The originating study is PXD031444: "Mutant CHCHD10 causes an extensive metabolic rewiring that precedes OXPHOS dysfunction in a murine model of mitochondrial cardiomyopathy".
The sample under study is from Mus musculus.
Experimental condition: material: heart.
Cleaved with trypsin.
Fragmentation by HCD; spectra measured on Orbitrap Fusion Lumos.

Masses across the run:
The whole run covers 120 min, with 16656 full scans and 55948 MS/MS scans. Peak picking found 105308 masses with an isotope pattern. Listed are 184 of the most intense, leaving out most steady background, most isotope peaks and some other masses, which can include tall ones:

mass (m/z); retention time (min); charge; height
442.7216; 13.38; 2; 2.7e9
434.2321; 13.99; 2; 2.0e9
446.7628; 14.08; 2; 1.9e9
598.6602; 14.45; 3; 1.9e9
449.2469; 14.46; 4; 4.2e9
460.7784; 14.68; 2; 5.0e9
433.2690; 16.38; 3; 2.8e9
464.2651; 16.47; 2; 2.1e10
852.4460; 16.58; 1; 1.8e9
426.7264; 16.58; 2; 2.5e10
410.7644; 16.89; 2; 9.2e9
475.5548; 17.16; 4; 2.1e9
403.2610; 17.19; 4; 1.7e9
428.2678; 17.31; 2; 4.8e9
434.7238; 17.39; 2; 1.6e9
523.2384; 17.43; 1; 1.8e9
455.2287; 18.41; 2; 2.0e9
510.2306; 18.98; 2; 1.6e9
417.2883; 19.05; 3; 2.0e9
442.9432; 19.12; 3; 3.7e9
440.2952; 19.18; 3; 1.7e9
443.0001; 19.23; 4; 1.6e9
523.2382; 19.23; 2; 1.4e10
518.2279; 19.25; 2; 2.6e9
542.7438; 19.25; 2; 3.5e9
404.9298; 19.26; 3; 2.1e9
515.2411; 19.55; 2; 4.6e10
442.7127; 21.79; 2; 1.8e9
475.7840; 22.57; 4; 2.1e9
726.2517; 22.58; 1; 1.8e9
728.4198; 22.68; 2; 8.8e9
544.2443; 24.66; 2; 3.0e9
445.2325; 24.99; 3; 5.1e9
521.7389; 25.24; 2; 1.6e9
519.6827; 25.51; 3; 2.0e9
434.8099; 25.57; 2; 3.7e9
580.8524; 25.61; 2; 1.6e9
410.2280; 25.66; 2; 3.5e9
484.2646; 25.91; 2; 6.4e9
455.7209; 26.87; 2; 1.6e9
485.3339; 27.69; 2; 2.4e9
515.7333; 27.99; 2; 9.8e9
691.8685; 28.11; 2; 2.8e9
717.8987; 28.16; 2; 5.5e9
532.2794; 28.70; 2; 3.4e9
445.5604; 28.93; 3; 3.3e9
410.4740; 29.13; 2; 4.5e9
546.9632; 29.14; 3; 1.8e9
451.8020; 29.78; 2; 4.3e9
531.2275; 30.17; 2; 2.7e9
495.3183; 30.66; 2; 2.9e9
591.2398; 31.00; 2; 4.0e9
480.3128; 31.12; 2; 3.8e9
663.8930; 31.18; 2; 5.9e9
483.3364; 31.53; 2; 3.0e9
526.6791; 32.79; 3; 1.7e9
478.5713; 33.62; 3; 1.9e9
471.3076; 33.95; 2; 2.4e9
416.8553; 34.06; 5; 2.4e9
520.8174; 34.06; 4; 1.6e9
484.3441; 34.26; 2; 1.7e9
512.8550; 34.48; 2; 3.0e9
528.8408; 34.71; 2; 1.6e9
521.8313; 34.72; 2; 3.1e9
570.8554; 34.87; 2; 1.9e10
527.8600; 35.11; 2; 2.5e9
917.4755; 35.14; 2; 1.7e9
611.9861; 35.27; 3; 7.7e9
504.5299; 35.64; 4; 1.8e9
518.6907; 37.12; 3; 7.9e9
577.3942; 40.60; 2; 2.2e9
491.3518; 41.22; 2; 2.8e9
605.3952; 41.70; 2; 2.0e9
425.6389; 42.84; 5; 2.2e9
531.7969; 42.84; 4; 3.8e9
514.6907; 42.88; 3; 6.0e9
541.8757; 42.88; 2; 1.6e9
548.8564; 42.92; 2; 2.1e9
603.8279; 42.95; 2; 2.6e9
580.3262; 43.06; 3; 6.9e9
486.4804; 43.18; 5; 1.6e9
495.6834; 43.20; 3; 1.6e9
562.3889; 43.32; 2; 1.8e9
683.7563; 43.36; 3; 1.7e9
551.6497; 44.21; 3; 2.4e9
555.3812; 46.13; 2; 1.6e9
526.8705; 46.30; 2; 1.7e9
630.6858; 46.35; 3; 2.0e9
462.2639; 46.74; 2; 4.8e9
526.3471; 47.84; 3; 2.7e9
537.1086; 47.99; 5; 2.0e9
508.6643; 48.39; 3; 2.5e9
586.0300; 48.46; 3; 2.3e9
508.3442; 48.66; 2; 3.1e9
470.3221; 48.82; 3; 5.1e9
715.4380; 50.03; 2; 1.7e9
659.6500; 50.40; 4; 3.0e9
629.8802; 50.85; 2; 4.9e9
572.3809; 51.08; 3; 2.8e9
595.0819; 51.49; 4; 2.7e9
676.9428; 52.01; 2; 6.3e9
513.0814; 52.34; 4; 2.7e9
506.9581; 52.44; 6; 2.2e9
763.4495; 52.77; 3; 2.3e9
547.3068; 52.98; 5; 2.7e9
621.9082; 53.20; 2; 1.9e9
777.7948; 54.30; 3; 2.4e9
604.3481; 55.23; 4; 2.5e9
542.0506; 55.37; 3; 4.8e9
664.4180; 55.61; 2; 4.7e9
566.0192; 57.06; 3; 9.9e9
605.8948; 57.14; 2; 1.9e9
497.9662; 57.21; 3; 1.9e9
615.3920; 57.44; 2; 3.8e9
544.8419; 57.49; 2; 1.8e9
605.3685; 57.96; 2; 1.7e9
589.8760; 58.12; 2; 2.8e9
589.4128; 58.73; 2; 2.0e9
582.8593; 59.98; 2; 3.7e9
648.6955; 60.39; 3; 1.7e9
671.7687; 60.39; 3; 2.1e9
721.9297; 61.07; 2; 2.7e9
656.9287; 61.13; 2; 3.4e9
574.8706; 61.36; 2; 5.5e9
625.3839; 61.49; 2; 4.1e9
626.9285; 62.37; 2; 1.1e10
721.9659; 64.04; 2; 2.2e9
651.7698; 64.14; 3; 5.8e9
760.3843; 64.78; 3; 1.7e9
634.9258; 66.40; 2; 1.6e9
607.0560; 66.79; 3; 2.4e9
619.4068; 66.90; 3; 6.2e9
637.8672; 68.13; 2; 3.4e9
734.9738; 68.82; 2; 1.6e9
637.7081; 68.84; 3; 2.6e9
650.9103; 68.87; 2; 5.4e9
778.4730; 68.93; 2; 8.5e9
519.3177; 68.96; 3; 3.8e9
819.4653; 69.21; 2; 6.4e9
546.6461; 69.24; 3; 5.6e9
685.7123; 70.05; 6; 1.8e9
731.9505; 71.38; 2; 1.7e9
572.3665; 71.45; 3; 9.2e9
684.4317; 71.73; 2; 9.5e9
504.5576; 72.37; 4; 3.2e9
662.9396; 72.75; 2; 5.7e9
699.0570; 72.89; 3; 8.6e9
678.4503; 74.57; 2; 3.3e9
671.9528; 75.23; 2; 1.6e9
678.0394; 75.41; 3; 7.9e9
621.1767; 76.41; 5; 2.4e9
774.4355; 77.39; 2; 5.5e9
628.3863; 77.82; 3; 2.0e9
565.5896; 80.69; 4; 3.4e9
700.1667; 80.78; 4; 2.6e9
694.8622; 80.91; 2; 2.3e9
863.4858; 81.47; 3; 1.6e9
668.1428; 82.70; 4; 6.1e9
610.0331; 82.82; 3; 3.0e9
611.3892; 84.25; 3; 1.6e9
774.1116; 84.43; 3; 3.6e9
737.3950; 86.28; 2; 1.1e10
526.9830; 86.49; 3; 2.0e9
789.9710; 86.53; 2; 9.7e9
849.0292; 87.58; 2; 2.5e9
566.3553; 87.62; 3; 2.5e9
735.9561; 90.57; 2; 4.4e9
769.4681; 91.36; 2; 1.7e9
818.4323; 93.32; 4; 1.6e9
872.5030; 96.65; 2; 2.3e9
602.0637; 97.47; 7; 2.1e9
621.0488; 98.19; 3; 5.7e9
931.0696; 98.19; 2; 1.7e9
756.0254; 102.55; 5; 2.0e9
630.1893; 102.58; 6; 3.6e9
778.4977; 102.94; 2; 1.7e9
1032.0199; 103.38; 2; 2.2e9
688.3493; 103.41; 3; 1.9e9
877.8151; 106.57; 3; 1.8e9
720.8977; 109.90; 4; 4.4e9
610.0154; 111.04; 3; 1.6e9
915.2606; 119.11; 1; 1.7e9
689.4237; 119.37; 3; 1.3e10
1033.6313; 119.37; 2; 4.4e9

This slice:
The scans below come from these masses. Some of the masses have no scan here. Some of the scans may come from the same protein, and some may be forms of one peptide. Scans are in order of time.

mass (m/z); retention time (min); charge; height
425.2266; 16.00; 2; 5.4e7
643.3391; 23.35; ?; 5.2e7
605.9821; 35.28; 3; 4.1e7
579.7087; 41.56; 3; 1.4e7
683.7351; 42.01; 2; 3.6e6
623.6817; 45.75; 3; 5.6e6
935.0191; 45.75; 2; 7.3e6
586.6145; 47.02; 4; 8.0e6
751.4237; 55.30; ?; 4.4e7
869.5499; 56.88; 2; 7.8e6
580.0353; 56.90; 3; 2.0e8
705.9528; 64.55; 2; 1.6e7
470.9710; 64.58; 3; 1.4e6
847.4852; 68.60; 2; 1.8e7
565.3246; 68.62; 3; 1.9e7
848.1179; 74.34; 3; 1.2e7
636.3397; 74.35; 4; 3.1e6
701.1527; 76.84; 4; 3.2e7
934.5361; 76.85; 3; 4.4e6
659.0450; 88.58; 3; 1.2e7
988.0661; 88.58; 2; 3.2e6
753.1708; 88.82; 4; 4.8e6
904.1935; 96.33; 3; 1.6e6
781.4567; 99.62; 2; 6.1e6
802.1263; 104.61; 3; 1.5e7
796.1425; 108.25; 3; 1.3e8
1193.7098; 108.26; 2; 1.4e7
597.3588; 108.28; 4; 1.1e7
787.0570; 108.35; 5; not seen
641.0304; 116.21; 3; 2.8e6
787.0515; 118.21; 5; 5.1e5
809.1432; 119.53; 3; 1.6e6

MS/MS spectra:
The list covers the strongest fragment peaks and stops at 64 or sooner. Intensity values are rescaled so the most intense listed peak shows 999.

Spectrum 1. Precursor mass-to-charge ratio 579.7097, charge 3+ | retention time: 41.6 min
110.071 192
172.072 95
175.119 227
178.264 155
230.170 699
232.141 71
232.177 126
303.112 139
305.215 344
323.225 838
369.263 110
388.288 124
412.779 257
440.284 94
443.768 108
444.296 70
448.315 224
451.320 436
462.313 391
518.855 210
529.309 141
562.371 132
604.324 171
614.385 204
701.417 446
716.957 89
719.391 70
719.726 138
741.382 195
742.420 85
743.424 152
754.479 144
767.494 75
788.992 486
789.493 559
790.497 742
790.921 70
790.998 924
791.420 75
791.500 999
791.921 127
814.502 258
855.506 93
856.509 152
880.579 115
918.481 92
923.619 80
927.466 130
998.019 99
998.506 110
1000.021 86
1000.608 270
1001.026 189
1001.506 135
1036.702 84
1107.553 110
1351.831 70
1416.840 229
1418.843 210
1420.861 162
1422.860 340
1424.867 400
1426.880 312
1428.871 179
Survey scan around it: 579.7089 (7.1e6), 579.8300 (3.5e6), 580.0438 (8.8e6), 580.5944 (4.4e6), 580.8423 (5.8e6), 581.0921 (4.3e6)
Annotated peaks: y1 +K(tmtpro) (451.320), y2 +Y (614.385), y3 +S (701.417), y4 +I (814.502), y6 +VS (1000.608), b1²⁺ +(tmtpro)-K(tmtpro) (369.263), b3 +VS (923.619), b3²⁺ (462.313), b4 +I (1036.702), b4²⁺ (518.855), b5²⁺ +S (562.371), cleaved tag (305.215)
Leading candidate: (tmtpro)-K(tmtpro)VSISYK(tmtpro)
Probability correct: 65%
Alternatives: (tmtpro)-K(tmtpro)VSSIYK(tmtpro) [10%]
These differ by one swap of neighbours.

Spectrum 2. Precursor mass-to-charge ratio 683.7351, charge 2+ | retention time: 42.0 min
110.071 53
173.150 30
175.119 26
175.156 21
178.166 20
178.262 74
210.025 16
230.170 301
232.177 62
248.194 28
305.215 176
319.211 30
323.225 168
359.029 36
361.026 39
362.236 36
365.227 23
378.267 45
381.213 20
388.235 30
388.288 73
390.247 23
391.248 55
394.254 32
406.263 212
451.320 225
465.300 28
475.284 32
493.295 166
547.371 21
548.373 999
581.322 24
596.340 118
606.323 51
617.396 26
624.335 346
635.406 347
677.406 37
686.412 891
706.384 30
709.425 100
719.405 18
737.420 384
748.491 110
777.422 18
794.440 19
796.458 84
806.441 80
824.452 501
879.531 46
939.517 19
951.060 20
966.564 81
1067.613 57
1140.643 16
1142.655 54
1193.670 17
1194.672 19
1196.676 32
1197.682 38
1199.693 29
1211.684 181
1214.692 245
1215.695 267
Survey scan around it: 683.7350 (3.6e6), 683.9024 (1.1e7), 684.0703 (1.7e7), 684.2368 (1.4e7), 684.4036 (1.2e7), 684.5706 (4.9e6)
Annotated peaks: no assignments
Leading candidate: unidentified

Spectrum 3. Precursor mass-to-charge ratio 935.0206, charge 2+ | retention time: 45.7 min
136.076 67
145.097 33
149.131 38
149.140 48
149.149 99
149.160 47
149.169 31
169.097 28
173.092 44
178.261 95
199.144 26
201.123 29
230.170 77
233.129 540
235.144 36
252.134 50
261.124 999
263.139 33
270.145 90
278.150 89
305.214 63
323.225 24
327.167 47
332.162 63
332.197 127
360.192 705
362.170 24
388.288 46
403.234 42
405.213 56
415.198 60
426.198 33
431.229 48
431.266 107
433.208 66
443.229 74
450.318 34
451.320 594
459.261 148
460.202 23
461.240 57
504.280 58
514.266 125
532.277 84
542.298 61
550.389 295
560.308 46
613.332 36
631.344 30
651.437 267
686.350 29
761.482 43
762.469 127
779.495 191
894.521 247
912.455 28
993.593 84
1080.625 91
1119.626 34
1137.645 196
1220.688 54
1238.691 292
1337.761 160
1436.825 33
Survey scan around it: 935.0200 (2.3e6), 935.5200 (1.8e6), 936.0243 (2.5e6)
Annotated peaks: y1 +K(tmtpro) (451.320), y2 +V (550.389), y3 +T (651.437), y4 +Q (779.495), y5 +D (894.521), y6 +V (993.593), y7 +S (1080.625), y8 +G (1137.645), y9 +T (1238.691), y10 +V (1337.761), y11 +V (1436.825), b2 +TA (173.092), b3 +P (270.145), b4 +Y (433.208), b5 +V (532.277), b6 +V (631.344), y4-H2O (761.482), y4-NH3 (762.469), y8-H2O (1119.626), y9-H2O (1220.688), b3-H2O (252.134), b4-H2O (415.198), b5-H2O (514.266), b6-H2O (613.332), a2 (145.097), a4 (405.213), a5 (504.280), internal AP (169.097), internal VV (199.144), internal VT (201.123), internal PY-CO (233.129), internal YV-CO (235.144), internal PY (261.124), internal YV (263.139), internal APY (332.162), internal PYV (360.192), internal APYV (431.229), internal PYVV (459.261), internal PYVVT (560.308), Imm-Y (136.076), cleaved tag (305.214)
Leading candidate: TAPYVVTGSVDQTVK(tmtpro)
Probability correct: 99%

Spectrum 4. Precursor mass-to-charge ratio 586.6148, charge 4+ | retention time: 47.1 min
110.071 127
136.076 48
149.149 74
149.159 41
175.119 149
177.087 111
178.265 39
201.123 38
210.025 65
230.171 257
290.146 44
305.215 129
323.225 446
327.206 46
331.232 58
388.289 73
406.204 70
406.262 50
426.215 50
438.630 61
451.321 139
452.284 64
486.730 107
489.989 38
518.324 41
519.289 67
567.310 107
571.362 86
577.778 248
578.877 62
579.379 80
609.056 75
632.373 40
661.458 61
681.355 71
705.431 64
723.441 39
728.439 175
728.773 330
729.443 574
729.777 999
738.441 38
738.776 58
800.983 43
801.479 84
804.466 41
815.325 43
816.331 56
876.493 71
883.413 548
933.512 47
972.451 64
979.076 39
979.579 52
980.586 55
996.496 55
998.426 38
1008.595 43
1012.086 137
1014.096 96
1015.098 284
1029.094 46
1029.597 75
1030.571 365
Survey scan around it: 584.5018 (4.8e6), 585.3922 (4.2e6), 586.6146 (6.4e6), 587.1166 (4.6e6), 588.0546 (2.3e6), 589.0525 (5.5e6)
Annotated peaks: y1 +R (175.119), y4 +SGS (406.204), y5 +L (519.289), y6 +L (632.373), y8 +PF (876.493), y9 +G (933.512), y10 +P (1030.571), b4³⁺ (438.630), b6³⁺ +PG (489.989), b8³⁺ +PF (571.362), b9³⁺ +L (609.056), cleaved tag (305.215)
Leading candidate: (tmtpro)-K(tmtpro)SGK(tmtpro)PGPFLLSGSR
Probability correct: 90%

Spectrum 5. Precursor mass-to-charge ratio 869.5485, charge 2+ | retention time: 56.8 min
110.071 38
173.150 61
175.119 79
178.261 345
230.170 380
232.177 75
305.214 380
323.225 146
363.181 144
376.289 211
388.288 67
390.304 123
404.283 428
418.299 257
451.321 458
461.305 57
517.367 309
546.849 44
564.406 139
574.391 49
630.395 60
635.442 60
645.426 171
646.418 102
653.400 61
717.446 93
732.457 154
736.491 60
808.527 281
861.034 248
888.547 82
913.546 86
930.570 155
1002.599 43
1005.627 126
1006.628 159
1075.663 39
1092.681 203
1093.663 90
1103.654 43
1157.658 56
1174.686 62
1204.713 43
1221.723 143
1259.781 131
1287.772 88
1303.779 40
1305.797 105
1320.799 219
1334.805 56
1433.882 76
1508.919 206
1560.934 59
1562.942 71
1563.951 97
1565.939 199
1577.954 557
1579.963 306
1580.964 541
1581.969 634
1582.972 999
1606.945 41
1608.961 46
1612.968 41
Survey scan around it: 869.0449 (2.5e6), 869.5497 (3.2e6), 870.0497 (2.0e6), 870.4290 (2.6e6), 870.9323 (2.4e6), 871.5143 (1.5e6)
Annotated peaks: y1 +K(tmtpro) (451.321), y2 +I (564.406), y4 +PF (808.527), y7 +AGR (1092.681), y7²⁺ (546.849), y8 +E (1221.723), y9 +V (1320.799), b1 +(tmtpro)-L (418.299), b2 +V (517.367), b3 +E (646.418), b4 +A (717.446), b6 +GR (930.570), b8 +PF (1174.686), b9 +I (1287.772), y7-NH3 (1075.663), y8-NH3 (1204.713), y9-NH3 (1303.779), b6-NH3 (913.546), b8-NH3 (1157.658), a1 (390.304), a9 (1259.781), precursor-NH3²⁺ (861.034), cleaved tag (305.214)
Leading candidate: (tmtpro)-LVEAGRPFIK(tmtpro)
Probability correct: 99%
Apparently also in the isolation window: (tmtpro)-VLQSPATTALK(tmtpro) (2+), giving y3 (635.442), b3 (645.426), b4 (732.457), y4 (736.491), y7 (1005.627)

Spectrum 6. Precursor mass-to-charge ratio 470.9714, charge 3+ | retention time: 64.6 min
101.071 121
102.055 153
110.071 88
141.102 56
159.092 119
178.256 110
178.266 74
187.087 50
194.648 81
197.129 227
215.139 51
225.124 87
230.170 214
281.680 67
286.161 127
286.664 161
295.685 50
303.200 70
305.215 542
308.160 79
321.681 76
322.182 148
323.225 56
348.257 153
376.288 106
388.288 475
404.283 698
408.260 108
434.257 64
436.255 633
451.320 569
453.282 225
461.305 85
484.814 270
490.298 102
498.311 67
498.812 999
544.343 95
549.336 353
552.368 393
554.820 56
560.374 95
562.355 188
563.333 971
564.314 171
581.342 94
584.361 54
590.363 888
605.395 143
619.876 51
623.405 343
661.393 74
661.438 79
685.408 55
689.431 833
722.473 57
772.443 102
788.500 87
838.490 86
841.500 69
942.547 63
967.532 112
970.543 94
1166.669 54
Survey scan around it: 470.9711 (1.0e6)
Annotated peaks: y1 +K(tmtpro) (451.320), y2 +T (552.368), y3 +A (623.405), y4 +V (722.473), b1 +(tmtpro)-V (404.283), b2 +W (590.363), b3 +V (689.431), b4 +V (788.500), y3-H2O (605.395), y3-H2O²⁺ (303.200), a1 (376.288), a3 (661.438), Imm-W (159.092), cleaved tag (305.215)
Leading candidate: (tmtpro)-VWVVATK(tmtpro)
Probability correct: 99%

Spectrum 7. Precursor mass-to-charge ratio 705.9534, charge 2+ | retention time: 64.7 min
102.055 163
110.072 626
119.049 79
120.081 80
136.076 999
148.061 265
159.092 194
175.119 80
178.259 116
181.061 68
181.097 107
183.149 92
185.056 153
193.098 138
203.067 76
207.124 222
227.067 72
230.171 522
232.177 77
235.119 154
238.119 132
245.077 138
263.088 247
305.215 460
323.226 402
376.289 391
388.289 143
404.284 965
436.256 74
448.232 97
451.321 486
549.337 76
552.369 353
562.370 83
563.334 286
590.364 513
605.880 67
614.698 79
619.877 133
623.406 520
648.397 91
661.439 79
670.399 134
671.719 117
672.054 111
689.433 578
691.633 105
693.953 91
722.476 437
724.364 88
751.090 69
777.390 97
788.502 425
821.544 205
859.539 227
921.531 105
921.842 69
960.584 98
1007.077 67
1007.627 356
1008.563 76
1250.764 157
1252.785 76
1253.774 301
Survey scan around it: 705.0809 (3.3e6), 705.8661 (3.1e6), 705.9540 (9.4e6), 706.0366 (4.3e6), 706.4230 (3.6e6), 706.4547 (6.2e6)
Same neutral mass as scan 6, at another charge and at about the same time. Shared peaks include that scan's b1, b2, b3, b4, y1, y2, y3 and y4.
Annotated peaks: y1 +K(tmtpro) (451.321), y2 +T (552.369), y3 +A (623.406), y4 +V (722.476), y5 +V (821.544), y6 +W (1007.627), b1 +(tmtpro)-V (404.284), b2 +W (590.364), b3 +V (689.433), b4 +V (788.502), b5 +A (859.539), b6 +T (960.584), a1 (376.289), a2 (562.370), a3 (661.439), Imm-W (159.092), cleaved tag (305.215)
Leading candidate: (tmtpro)-VWVVATK(tmtpro)
Probability correct: 99%

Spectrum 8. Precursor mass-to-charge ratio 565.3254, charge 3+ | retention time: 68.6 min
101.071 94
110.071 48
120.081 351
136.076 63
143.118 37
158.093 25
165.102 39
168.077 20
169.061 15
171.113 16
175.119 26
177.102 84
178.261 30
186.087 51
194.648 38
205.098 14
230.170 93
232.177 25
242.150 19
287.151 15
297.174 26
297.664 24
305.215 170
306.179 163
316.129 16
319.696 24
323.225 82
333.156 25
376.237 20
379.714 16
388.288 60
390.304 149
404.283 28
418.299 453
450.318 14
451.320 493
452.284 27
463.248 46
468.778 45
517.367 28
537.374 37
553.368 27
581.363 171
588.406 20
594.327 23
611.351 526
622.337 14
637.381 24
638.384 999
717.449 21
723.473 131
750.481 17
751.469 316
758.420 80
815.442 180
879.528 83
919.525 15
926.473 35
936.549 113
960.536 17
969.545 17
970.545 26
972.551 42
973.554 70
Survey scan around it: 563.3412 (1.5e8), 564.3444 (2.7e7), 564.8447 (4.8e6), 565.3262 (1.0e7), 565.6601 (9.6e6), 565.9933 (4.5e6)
Annotated peaks: y1 +K(tmtpro) (451.320), y2 +C(cam) (611.351), y2²⁺ (306.179), y3 +F (758.420), y3²⁺ (379.714), y4 +G (815.442), b1 +(tmtpro)-L (418.299), b2 +Y (581.363), b3 +G (638.384), b4 +I (751.469), b5 +Q (879.528), b6 +G (936.549), y2-NH3 (594.327), y2-NH3²⁺ (297.664), y5-NH3 (926.473), b6-NH3 (919.525), a1 (390.304), a2 (553.368), a4 (723.473), internal GI-CO (143.118), internal QG-CO (158.093), internal GI (171.113), internal GF-CO (177.102), internal QG (186.087), internal GF (205.098), internal IQ (242.150), internal QGF (333.156), Imm-Q (101.071), Imm-F (120.081), Imm-Y (136.076), cleaved tag (305.215)
Leading candidate: (tmtpro)-LYGIQGFC(cam)K(tmtpro)
Probability correct: 99%

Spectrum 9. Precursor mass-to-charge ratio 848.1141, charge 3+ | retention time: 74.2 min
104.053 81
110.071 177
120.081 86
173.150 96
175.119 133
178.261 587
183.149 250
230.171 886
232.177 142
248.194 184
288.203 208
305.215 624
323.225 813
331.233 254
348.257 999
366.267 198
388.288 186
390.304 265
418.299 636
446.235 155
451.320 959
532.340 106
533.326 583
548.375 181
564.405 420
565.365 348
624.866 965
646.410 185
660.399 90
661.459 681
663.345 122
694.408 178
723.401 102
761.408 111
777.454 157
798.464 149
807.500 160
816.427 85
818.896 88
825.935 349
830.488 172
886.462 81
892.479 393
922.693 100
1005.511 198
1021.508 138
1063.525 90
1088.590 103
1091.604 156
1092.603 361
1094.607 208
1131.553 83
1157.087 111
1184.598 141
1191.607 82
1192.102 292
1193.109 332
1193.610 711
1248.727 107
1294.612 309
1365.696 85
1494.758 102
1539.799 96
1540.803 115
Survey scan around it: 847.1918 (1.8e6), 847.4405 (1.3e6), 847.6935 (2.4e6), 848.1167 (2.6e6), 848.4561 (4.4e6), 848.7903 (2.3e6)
Annotated peaks: y1 +K(tmtpro) (451.320), y2 +N (565.365), y3 +E (694.408), y8 (1248.727), y8²⁺ (624.866), y11²⁺ +GTD (761.408), y12²⁺ +E (825.935), y15²⁺ +LMD (1005.511), b1 +(tmtpro)-L (418.299), b2 +D (533.326), b3 +L (646.410), b4 +M (777.454), b5 +D (892.479), b9 (1294.612), b12²⁺ +ARD (818.896), a1 (390.304), Imm-M (104.053), cleaved tag (305.215)
Leading candidate: (tmtpro)-LDLMDEGTDARDVLENK(tmtpro)
Probability correct: 99%

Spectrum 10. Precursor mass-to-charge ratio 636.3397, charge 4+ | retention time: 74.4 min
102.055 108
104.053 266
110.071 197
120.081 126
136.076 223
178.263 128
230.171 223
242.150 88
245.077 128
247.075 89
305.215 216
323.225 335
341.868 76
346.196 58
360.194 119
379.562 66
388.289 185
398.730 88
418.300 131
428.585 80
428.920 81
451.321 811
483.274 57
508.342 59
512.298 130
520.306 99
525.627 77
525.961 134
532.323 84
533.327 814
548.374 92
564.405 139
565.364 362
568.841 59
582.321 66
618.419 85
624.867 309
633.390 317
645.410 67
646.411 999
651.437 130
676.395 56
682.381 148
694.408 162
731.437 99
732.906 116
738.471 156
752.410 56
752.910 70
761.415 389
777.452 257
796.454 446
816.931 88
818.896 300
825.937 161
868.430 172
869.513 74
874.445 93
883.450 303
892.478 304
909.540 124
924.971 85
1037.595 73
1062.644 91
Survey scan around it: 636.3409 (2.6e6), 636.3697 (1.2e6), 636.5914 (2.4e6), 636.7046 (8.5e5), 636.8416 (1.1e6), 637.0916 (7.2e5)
The same neutral mass as scan 9, at another charge and at about the same time. Shared peaks include scan 9's b5, b12²⁺, y1, y2, y3, y8²⁺, y11²⁺ and y12²⁺.
Annotated peaks: y1 +K(tmtpro) (451.321), y2 +N (565.364), y3 +E (694.408), y8²⁺ (624.867), y9²⁺ +D (682.381), y10²⁺ +T (732.906), y11²⁺ +G (761.415), y12²⁺ +E (825.937), y13²⁺ +D (883.450), b1 +(tmtpro)-L (418.300), b2 +D (533.327), b3 +L (646.411), b4 +M (777.452), b5 +D (892.478), b12²⁺ (818.896), b13²⁺ +V (868.430), b14²⁺ +L (924.971), y3-H2O (676.395), y11-H2O²⁺ (752.410), y12-H2O²⁺ (816.931), y13-H2O²⁺ (874.445), a3 (618.419), internal DE (245.077), internal MD (247.075), Imm-E (102.055), Imm-M (104.053), cleaved tag (305.215), y11-H2O²⁺+i (752.910)
Leading candidate: (tmtpro)-LDLMDEGTDARDVLENK(tmtpro)
Probability correct: 99%

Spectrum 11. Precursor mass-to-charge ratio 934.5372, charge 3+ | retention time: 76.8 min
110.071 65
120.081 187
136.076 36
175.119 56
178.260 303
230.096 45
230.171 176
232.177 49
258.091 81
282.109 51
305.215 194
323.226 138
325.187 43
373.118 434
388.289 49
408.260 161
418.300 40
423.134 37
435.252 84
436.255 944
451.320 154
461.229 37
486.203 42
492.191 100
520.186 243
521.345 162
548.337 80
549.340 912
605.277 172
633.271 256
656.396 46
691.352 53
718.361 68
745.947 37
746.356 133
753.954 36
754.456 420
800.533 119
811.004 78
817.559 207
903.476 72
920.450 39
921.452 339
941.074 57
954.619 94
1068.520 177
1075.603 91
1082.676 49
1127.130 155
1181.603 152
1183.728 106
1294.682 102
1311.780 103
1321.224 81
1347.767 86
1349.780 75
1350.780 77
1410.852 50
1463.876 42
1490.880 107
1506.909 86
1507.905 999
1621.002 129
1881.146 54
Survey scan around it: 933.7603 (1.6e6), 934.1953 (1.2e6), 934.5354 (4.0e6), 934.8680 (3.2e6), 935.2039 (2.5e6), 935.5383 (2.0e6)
Annotated peaks: y1 +K(tmtpro) (451.320), y4 +PIR (817.559), y5 +H (954.619), y6 +Q (1082.676), y7 +T (1183.728), y8 +Q (1311.780), y8²⁺ (656.396), y9 +V (1410.852), y10 +P (1507.905), y10²⁺ (754.456), y11 +I (1621.002), y11²⁺ (811.004), y13 +FL (1881.146), y13²⁺ (941.074), y16²⁺ +PC(cam)D (1127.130), b1 +(tmtpro)-M (436.255), b2 +I (549.340), b5 +PC(cam)D (921.452), b6 +F (1068.520), b7 +L (1181.603), b8 +I (1294.682), y4-NH3 (800.533), y10-NH3 (1490.880), y10-NH3²⁺ (745.947), a1 (408.260), a2 (521.345), internal PC(cam)-CO (230.096), internal PC(cam) (258.091), internal PVQ (325.187), internal PC(cam)D (373.118), internal C(cam)DF (423.134), internal IPC(cam)D (486.203), internal PC(cam)DF (520.186), internal PC(cam)DFL (633.271), internal PVQTQH (691.352), internal PC(cam)DFLI (746.356), Imm-H (110.071), Imm-F (120.081), cleaved tag (305.215)
Leading candidate: (tmtpro)-MIPC(cam)DFLIPVQTQHPIRK(tmtpro)
Probability correct: 99%

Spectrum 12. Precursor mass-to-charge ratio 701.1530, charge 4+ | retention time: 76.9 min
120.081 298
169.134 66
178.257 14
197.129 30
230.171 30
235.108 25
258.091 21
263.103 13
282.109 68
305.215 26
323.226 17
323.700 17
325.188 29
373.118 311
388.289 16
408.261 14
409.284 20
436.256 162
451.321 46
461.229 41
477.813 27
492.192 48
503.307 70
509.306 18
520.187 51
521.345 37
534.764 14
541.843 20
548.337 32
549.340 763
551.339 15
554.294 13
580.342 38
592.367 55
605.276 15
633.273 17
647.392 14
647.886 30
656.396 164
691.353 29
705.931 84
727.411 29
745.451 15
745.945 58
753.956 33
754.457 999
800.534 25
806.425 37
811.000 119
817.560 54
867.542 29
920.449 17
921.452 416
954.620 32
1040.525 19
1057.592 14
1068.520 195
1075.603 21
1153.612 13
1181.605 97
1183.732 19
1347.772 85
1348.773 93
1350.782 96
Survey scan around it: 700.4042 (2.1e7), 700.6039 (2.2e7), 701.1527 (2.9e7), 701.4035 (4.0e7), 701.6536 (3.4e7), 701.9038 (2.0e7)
Same neutral mass as scan 11, at another charge and at about the same time. Shared peaks include scan 11's b7, y1, y4, y5, y7, y8²⁺, y10²⁺ and y11²⁺.
Annotated peaks: y1 +K(tmtpro) (451.321), y4 +PIR (817.560), y4²⁺ (409.284), y5 +H (954.620), y5²⁺ (477.813), y6²⁺ +Q (541.843), y7 +T (1183.732), y7²⁺ (592.367), y8²⁺ +Q (656.396), y9²⁺ +V (705.931), y10²⁺ +P (754.457), y10³⁺ (503.307), y11²⁺ +I (811.000), y12²⁺ +L (867.542), b1 +(tmtpro)-M (436.256), b2 +I (549.340), b4 +PC(cam) (806.425), b5 +D (921.452), b6 +F (1068.520), b7 +L (1181.605), y4-NH3 (800.534), y8-H2O²⁺ (647.392), y8-NH3²⁺ (647.886), y10-H2O²⁺ (745.451), y10-NH3²⁺ (745.945), a1 (408.261), a2 (521.345), a6 (1040.525), a7 (1153.612), internal PV-CO (169.134), internal PV (197.129), internal DF-CO (235.108), internal PC(cam) (258.091), internal DF (263.103), internal PVQ (325.188), internal PC(cam)D (373.118), internal PC(cam)DF (520.187), internal PVQTQ (554.294), internal PC(cam)DFL (633.273), internal PVQTQH (691.353), Imm-F (120.081), cleaved tag (305.215)
Leading candidate: (tmtpro)-MIPC(cam)DFLIPVQTQHPIRK(tmtpro)
Probability correct: 99%

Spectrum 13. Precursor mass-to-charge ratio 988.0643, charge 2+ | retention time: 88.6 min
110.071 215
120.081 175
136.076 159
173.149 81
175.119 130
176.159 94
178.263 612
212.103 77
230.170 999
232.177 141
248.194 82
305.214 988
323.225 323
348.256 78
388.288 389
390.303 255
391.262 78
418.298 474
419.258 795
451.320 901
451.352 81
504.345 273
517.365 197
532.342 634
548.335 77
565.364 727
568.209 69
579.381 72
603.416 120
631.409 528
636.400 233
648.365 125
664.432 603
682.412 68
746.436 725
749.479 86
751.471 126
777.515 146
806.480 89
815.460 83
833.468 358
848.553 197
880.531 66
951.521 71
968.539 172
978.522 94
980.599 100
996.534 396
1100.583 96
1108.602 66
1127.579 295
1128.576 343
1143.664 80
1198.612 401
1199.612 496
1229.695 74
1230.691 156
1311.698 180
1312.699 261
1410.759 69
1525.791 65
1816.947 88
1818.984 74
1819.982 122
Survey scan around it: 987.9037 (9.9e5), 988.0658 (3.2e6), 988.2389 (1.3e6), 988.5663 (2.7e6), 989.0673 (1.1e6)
Annotated peaks: y1 +K(tmtpro) (451.320), y2 +N (565.364), y3 +V (664.432), y4 +I (777.515), y5 +A (848.553), y8 +SYM (1229.695), b1 +(tmtpro)-N (419.258), b2 +L (532.342), b3 +V (631.409), b4 +D (746.436), b5 +S (833.468), b6 +Y (996.534), b7 +M (1127.579), b8 +A (1198.612), b9 +I (1311.698), b10 +V (1410.759), y2-NH3 (548.335), b5-H2O (815.460), b6-H2O (978.522), a1 (391.262), a2 (504.345), a3 (603.416), a6 (968.539), Imm-Y (136.076), cleaved tag (305.214), b7+i (1128.576), b8+i (1199.612), b9+i (1312.699)
Leading candidate: (tmtpro)-NLVDSYMAIVNK(tmtpro)
Probability correct: 99%

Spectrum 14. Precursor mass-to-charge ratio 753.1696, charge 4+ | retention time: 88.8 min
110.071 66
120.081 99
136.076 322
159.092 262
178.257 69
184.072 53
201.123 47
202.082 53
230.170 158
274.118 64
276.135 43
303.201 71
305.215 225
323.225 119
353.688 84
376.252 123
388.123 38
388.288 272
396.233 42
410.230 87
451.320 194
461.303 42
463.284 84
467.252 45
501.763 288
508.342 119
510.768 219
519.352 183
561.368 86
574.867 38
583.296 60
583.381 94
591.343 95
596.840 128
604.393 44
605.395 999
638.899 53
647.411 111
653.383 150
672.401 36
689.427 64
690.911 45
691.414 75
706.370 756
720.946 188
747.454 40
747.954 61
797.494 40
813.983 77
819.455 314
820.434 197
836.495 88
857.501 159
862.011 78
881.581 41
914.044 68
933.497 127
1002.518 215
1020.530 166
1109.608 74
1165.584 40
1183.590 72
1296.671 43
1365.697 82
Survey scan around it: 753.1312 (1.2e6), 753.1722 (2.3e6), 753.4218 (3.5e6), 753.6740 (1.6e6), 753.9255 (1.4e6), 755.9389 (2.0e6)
Annotated peaks: y1 +K(tmtpro) (451.320), y2 +G (508.342), y3 +P (605.395), y3²⁺ (303.201), y4²⁺ +K(tmtpro) (519.352), y5²⁺ +Q (583.381), y6²⁺ +Q (647.411), y7²⁺ +F (720.946), y8²⁺ +W (813.983), y9²⁺ +S (857.501), y10²⁺ +L (914.044), b1 +(tmtpro)-A (376.252), b2 +S (463.284), b3 +Q (591.343), b4 +D (706.370), b5 +I (819.455), b6 +N (933.497), b7 +S (1020.530), b8 +Y (1183.590), b9 +L (1296.671), y5-NH3²⁺ (574.867), y6-NH3²⁺ (638.899), b7-H2O (1002.518), b8-H2O (1165.584), b10-H2O (1365.697), internal NS-H2O (184.072), internal LS (201.123), internal NS (202.082), internal SW (274.118), internal FQ (276.135), internal QK(tmtpro) (561.368), internal QQK(tmtpro) (689.427), internal FQQK(tmtpro) (836.495), Imm-F (120.081), Imm-Y (136.076), Imm-W (159.092), cleaved tag (305.215)
Leading candidate: (tmtpro)-ASQDINSYLSWFQQK(tmtpro)PGK(tmtpro)
Probability correct: 99%

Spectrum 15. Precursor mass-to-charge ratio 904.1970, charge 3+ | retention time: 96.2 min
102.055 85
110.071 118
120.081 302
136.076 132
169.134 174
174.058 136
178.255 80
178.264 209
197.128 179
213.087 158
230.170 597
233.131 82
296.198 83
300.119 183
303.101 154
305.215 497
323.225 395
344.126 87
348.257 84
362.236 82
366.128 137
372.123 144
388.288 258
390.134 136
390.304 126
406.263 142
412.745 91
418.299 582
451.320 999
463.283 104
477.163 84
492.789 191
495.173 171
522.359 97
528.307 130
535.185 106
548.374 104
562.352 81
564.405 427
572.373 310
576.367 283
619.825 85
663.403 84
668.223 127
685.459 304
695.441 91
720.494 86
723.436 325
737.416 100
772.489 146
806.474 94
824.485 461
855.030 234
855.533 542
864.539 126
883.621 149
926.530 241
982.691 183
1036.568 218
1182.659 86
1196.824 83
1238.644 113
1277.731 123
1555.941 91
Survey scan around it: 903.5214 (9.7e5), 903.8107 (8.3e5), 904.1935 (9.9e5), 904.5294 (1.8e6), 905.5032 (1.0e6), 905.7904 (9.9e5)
Annotated peaks: y1 +K(tmtpro) (451.320), y2 +K(tmtpro) (883.621), y3 +V (982.691), y5 +TI (1196.824), y8²⁺ +AFE (772.489), b1 +(tmtpro)-T (406.263), b2 +G (463.283), b3 +L (576.367), b4 +F (723.436), b5 +T (824.485), b7 +PD (1036.568), b9 +MA (1238.644), b5-H2O (806.474), a3 (548.374), a4 (695.441), internal PDM (344.126), Imm-E (102.055), Imm-F (120.081), cleaved tag (305.215)
Leading candidate: (tmtpro)-TGLFTPDMAFETIVK(tmtpro)K(tmtpro)
Probability correct: 99%

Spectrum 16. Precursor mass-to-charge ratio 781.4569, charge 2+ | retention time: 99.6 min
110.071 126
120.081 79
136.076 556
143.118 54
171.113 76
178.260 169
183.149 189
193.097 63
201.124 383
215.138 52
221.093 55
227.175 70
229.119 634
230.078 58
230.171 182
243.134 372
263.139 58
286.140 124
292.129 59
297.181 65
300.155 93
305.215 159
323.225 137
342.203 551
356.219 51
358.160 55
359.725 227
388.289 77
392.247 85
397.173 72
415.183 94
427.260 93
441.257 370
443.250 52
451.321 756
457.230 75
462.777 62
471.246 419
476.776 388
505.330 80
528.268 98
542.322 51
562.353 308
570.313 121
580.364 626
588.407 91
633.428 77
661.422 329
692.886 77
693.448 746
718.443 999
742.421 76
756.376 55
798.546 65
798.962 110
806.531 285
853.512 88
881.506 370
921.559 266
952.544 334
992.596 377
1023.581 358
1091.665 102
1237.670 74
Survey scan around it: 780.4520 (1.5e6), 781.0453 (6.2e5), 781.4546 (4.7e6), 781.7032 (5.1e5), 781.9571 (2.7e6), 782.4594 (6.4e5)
Annotated peaks: y1 +K(tmtpro) (451.321), y2 +E (580.364), y3 +L (693.448), y4 +I (806.531), y5 +D (921.559), y6 +A (992.596), y7 +V (1091.665), b2 +DL (229.119), b3 +L (342.203), b4 +E (471.246), b5 +V (570.313), b7 +AD (756.376), y2-H2O (562.353), a2 (201.124), a4 (443.250), a5 (542.322), internal VA-CO (143.118), internal VA (171.113), internal LE-CO (215.138), internal LL (227.175), internal LE (243.134), internal VAD (286.140), internal EVA (300.155), internal LLE (356.219), internal EVAD (415.183), cleaved tag (305.215)
Leading candidate: DLLEVADILEK(tmtpro)
Probability correct: 99%

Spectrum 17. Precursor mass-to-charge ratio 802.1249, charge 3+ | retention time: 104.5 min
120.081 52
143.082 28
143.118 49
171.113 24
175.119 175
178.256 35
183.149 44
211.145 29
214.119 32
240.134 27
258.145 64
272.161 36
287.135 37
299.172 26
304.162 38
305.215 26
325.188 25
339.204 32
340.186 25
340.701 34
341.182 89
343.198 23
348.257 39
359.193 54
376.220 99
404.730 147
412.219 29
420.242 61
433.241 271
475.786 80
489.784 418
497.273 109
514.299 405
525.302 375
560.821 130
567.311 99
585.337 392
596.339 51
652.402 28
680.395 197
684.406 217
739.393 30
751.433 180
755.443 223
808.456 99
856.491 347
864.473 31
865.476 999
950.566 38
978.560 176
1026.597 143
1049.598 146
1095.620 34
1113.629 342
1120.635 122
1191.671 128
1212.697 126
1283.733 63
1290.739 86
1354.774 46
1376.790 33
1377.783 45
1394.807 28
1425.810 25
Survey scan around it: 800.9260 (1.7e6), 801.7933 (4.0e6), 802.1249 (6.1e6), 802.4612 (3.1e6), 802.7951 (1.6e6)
Annotated peaks: y1 +R (175.119), b4 (751.433), b5 +G (808.456), b7 +VA (978.560), b11 (1377.783), a7 (950.566), Imm-F (120.081), cleaved tag (305.215)
Leading candidate: (tmtpro)-LADFGVAGQLTDTMAK(tmtpro)R via the M+2 peak
Probability correct: 50%

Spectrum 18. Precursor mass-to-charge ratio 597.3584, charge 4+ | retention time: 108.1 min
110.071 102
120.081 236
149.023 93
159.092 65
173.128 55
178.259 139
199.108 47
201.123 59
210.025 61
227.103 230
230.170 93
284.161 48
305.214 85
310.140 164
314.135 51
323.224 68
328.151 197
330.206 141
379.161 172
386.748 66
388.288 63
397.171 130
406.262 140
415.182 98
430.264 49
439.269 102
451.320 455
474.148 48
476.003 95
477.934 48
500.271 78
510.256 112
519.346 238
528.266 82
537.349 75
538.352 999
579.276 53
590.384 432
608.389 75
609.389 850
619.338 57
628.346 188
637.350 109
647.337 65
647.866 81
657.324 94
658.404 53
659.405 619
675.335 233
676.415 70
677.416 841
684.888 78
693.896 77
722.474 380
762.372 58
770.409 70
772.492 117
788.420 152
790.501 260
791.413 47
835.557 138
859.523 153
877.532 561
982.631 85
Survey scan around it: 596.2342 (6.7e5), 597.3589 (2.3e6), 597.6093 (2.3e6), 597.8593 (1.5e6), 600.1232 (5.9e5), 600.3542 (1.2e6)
Annotated peaks: y1 +K(tmtpro) (451.320), y2 +S (538.352), y3 +A (609.389), y4 +I (722.474), y5 +I (835.557), y6 +F (982.631), b1 +(tmtpro)-T (406.262), b2 +L (519.346), b3 +A (590.384), b4 +S (677.416), b5 +L (790.501), b6 +S (877.532), b4-H2O (659.405), b5-H2O (772.492), b6-H2O (859.523), internal SL-CO (173.128), internal PE-CO (199.108), internal SL (201.123), internal PE (227.103), internal PET-H2O (310.140), internal SPE (314.135), internal PET (328.151), internal SPET (415.182), internal PETSL (528.266), internal PETSLF (675.335), Imm-F (120.081), cleaved tag (305.214)
Leading candidate: (tmtpro)-TLASLSPETSLFIIASK(tmtpro)
Probability correct: 99%

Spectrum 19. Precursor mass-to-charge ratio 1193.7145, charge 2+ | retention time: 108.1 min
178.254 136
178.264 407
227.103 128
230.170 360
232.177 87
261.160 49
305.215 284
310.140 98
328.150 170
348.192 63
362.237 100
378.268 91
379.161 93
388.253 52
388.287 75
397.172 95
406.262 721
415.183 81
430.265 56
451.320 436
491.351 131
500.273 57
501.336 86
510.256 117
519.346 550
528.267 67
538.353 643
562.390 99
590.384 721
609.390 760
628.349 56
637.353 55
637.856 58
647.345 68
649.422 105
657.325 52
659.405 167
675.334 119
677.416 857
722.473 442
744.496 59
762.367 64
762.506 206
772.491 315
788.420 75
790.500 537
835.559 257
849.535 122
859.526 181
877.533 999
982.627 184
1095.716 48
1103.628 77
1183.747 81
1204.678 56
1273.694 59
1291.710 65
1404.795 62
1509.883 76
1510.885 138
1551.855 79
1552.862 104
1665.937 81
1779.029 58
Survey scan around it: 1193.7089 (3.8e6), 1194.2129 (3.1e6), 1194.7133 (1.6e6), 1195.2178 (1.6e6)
The same neutral mass as scan 18, in a different charge state and at about the same time. The peaks in common include scan 18's b5, b6, y1, y2, y3, y4, y5 and y6.
Annotated peaks: y1 +K(tmtpro) (451.320), y2 +S (538.353), y3 +A (609.390), y4 +I (722.473), y5 +I (835.559), y6 +F (982.627), y7 +L (1095.716), y11 (1509.883), b1 +(tmtpro)-T (406.262), b2 +L (519.346), b3 +A (590.384), b4 +S (677.416), b5 +L (790.500), b6 +S (877.533), b8 +PE (1103.628), b9 +T (1204.678), b10 +S (1291.710), b11 +L (1404.795), b12 +F (1551.855), y14-H2O (1779.029), b2-H2O (501.336), b4-H2O (659.405), b5-H2O (772.491), b6-H2O (859.526), b10-H2O (1273.694), a1 (378.268), a2 (491.351), a3 (562.390), a4 (649.422), a5 (762.506), a6 (849.535), internal PE (227.103), internal LF (261.160), internal PET-H2O (310.140), internal PET (328.150), internal SLF (348.192), internal SPET (415.183), internal PETSL (528.267), internal PETSLF (675.334), cleaved tag (305.215), y11+i (1510.885), b12+i (1552.862)
Leading candidate: (tmtpro)-TLASLSPETSLFIIASK(tmtpro)
Probability correct: 99%

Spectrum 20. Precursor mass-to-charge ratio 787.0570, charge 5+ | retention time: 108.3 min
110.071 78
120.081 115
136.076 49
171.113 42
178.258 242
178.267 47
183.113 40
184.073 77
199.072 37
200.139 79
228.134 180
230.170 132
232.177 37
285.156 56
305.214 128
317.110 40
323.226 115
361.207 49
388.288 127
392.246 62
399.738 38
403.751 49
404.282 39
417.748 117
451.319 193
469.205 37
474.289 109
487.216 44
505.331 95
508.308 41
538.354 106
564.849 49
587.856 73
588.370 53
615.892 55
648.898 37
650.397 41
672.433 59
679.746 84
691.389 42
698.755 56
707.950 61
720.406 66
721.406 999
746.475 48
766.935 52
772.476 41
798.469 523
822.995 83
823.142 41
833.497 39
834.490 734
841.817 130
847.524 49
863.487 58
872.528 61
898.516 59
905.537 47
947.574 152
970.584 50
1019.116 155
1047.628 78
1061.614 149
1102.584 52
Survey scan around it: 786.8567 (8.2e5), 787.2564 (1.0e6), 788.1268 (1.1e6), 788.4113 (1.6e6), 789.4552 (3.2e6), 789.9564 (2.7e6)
Annotated peaks: y1 +K(tmtpro) (451.319), y2 +S (538.354), y4 +PY (798.469), y4²⁺ (399.738), y5²⁺ +K(tmtpro) (615.892), y6²⁺ +L (672.433), y7²⁺ +A (707.950), y8²⁺ +E (772.476), y9²⁺ +T (822.995), y10²⁺ +V (872.528), b1 +(tmtpro)-S (392.246), b2 +I (505.331), b4 +TD (721.406), b5 +I (834.490), b6 +I (947.574), b7 +N (1061.614), b3-H2O (588.370), internal IG (171.113), internal IN-CO (200.139), internal IN (228.134), internal NIG (285.156), internal GGSD (317.110), internal EALK(tmtpro) (746.475), Imm-Y (136.076), cleaved tag (305.214)
Leading candidate: (tmtpro)-SITDIINIGIGGSDLGPLM(ox)VTEALK(tmtpro)PYSK(tmtpro)
Probability correct: 90%

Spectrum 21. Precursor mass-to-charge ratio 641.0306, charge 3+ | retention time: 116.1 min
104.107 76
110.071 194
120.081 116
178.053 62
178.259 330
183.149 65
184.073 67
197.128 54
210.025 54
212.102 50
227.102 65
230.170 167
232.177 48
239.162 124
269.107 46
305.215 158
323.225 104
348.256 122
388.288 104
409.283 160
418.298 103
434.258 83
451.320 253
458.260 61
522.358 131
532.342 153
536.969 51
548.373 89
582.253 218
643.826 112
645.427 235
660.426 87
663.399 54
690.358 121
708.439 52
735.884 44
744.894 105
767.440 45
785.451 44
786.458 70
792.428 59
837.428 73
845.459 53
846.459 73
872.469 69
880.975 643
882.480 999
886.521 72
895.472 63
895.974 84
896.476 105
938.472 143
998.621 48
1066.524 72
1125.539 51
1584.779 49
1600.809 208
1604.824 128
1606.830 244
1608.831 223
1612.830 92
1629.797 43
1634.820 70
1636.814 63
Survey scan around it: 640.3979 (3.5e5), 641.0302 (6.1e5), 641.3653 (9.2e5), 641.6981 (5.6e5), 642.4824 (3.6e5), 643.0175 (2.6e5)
Annotated peaks: y1 +K(tmtpro) (451.320), y2 +A (522.358), y6 (998.621), b1 +(tmtpro)-E (434.258), b4 +VMQ (792.428), cleaved tag (305.215)
Leading candidate: (tmtpro)-EVMQMLVELAK(tmtpro) plus a sodium ion in place of a proton (+21.982 Da), site not determined
Probability correct: 40%

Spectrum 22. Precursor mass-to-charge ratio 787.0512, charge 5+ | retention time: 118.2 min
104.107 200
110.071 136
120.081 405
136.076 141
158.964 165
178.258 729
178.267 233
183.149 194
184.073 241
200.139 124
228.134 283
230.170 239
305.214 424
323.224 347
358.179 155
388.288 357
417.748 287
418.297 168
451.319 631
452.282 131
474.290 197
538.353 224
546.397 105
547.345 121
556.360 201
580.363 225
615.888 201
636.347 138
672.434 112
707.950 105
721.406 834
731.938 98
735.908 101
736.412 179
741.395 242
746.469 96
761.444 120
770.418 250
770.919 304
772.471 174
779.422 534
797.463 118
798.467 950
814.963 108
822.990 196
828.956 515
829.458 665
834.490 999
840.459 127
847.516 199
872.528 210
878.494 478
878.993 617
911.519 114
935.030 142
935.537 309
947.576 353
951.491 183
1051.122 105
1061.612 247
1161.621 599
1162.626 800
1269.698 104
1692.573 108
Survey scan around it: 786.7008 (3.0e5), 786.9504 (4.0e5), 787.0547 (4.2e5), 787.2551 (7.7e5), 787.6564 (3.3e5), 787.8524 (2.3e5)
Same precursor as scan 20, but 10 min later. Shared peaks include scan 20's y2, y4, y5²⁺, y6²⁺, y7²⁺, y8²⁺, y9²⁺ and y10²⁺.
Annotated peaks: y1 +K(tmtpro) (451.319), y2 +S (538.353), y4 +PY (798.467), y5²⁺ +K(tmtpro) (615.888), y6²⁺ +L (672.434), y7²⁺ +A (707.950), y8²⁺ +E (772.471), y9²⁺ +T (822.990), y10²⁺ +V (872.528), y13²⁺ +PLM(ox) (1051.122), b4 (721.406), b5 +I (834.490), b6 +I (947.576), b7 +N (1061.612), internal GIG (228.134), internal PLM(ox) (358.179), internal EALK(tmtpro) (746.469), Imm-Y (136.076), cleaved tag (305.214)
Leading candidate: (tmtpro)-SITDIINIGIGGSDLGPLM(ox)VTEALK(tmtpro)PYSK(tmtpro)
Probability correct: 98%

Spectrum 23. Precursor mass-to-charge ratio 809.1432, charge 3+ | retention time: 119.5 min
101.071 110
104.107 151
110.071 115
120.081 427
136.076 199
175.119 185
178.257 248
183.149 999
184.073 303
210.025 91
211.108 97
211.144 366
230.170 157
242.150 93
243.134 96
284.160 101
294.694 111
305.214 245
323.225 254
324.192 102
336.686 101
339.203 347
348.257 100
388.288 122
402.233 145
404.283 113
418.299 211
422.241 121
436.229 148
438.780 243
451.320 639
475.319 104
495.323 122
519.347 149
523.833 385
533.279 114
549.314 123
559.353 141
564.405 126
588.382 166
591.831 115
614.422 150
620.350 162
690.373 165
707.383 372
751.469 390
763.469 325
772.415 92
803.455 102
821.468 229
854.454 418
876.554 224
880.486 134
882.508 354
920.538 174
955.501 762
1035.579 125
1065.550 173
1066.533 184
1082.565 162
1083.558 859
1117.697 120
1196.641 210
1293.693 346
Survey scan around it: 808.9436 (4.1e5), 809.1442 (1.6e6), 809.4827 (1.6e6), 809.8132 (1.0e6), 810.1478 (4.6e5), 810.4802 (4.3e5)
Annotated peaks: y1 +K(tmtpro) (451.320), y2 +H (588.382), y2²⁺ (294.694), y4 +YE (880.486), y6 +AM (1082.565), b1 +(tmtpro)-L (418.299), b2 +T (519.347), b4 +PF (763.469), b5 +I (876.554), b8 +LGA (1117.697), internal LGA (242.150), Imm-H (110.071), Imm-F (120.081), Imm-Y (136.076), cleaved tag (305.214)
Leading candidate: (tmtpro)-LTPFILGALIAMYEHK(tmtpro)
Probability correct: 99%

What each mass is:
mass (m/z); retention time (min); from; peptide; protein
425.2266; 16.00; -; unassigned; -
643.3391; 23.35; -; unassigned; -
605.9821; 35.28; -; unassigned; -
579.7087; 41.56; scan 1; (tmtpro)-K(tmtpro)VSISYK(tmtpro) (uncertain); -
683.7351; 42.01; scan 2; unassigned; -
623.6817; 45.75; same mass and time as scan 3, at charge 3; TAPYVVTGSVDQTVK(tmtpro); Pafah1b1
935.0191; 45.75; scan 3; TAPYVVTGSVDQTVK(tmtpro); Pafah1b1
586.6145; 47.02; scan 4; (tmtpro)-K(tmtpro)SGK(tmtpro)PGPFLLSGSR; Pafah1b1
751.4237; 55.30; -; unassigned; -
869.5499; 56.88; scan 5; (tmtpro)-LVEAGRPFIK(tmtpro); Acadsb
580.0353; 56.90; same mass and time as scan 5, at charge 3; (tmtpro)-LVEAGRPFIK(tmtpro); Acadsb
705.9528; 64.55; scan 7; (tmtpro)-VWVVATK(tmtpro); Pafah1b1
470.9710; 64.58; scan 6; (tmtpro)-VWVVATK(tmtpro); Pafah1b1
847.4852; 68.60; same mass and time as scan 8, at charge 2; (tmtpro)-LYGIQGFC(cam)K(tmtpro); Grpel1
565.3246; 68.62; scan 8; (tmtpro)-LYGIQGFC(cam)K(tmtpro); Grpel1
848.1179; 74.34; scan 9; (tmtpro)-LDLMDEGTDARDVLENK(tmtpro); Dnm1 (or a close relative)
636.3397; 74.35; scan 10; (tmtpro)-LDLMDEGTDARDVLENK(tmtpro); Dnm1 (or a close relative)
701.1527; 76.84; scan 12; (tmtpro)-MIPC(cam)DFLIPVQTQHPIRK(tmtpro); Gpi
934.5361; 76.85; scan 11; (tmtpro)-MIPC(cam)DFLIPVQTQHPIRK(tmtpro); Gpi
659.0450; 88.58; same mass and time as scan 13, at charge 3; (tmtpro)-NLVDSYMAIVNK(tmtpro); Dnm1
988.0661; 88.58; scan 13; (tmtpro)-NLVDSYMAIVNK(tmtpro); Dnm1
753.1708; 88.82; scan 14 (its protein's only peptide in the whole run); (tmtpro)-ASQDINSYLSWFQQK(tmtpro)PGK(tmtpro); Anti-colorectal carcinoma light chain (Q7TS98) (rests on one peptide)
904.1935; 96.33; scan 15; (tmtpro)-TGLFTPDMAFETIVK(tmtpro)K(tmtpro); Dnm1
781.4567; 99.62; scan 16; DLLEVADILEK(tmtpro); Grpel1
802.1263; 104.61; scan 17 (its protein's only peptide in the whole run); (tmtpro)-LADFGVAGQLTDTMAK(tmtpro)R via the M+2 peak (uncertain); Stk3 (or a close relative), if the peptide is right (rests on one peptide)
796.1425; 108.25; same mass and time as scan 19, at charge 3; (tmtpro)-TLASLSPETSLFIIASK(tmtpro); Gpi
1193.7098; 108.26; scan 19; (tmtpro)-TLASLSPETSLFIIASK(tmtpro); Gpi
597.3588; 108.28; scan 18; (tmtpro)-TLASLSPETSLFIIASK(tmtpro); Gpi
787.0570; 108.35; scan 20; (tmtpro)-SITDIINIGIGGSDLGPLM(ox)VTEALK(tmtpro)PYSK(tmtpro); Gpi
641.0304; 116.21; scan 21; (tmtpro)-EVMQMLVELAK(tmtpro) with a sodium ion in place of a proton (+21.982 Da); the site is not settled (only a guess); Gpi, if the peptide is right
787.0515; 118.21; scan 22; (tmtpro)-SITDIINIGIGGSDLGPLM(ox)VTEALK(tmtpro)PYSK(tmtpro); Gpi
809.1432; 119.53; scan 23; (tmtpro)-LTPFILGALIAMYEHK(tmtpro); Gpi

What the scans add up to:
- Scans 3, 4, 6 and 7: 3 peptides of Platelet-activating factor acetylhydrolase IB subunit beta (Pafah1b1, P63005). These scans cover residues 260-266, 303-316 and 391-405 of its 410 residues.
- Scans 8 and 16: 2 peptides of GrpE protein homolog 1, mitochondrial (Grpel1, Q99LP6). These scans cover residues 101-120 of its 217 residues.
- Scans 9, 10, 13 and 15: 3 peptides of Dynamin-1 (Dnm1, P39053). These scans cover residues 207-223, 400-415 and 664-675 of its 867 residues. 1 of the peptides could also come from a close relative.
- Scans 11, 12, 18, 19, 20, 22 and 23: 4 peptides of Glucose-6-phosphate isomerase (Gpi, P06745). These scans cover residues 148-176, 195-211, 401-418 and 482-497 of its 558 residues. Scan 21 may belong here too.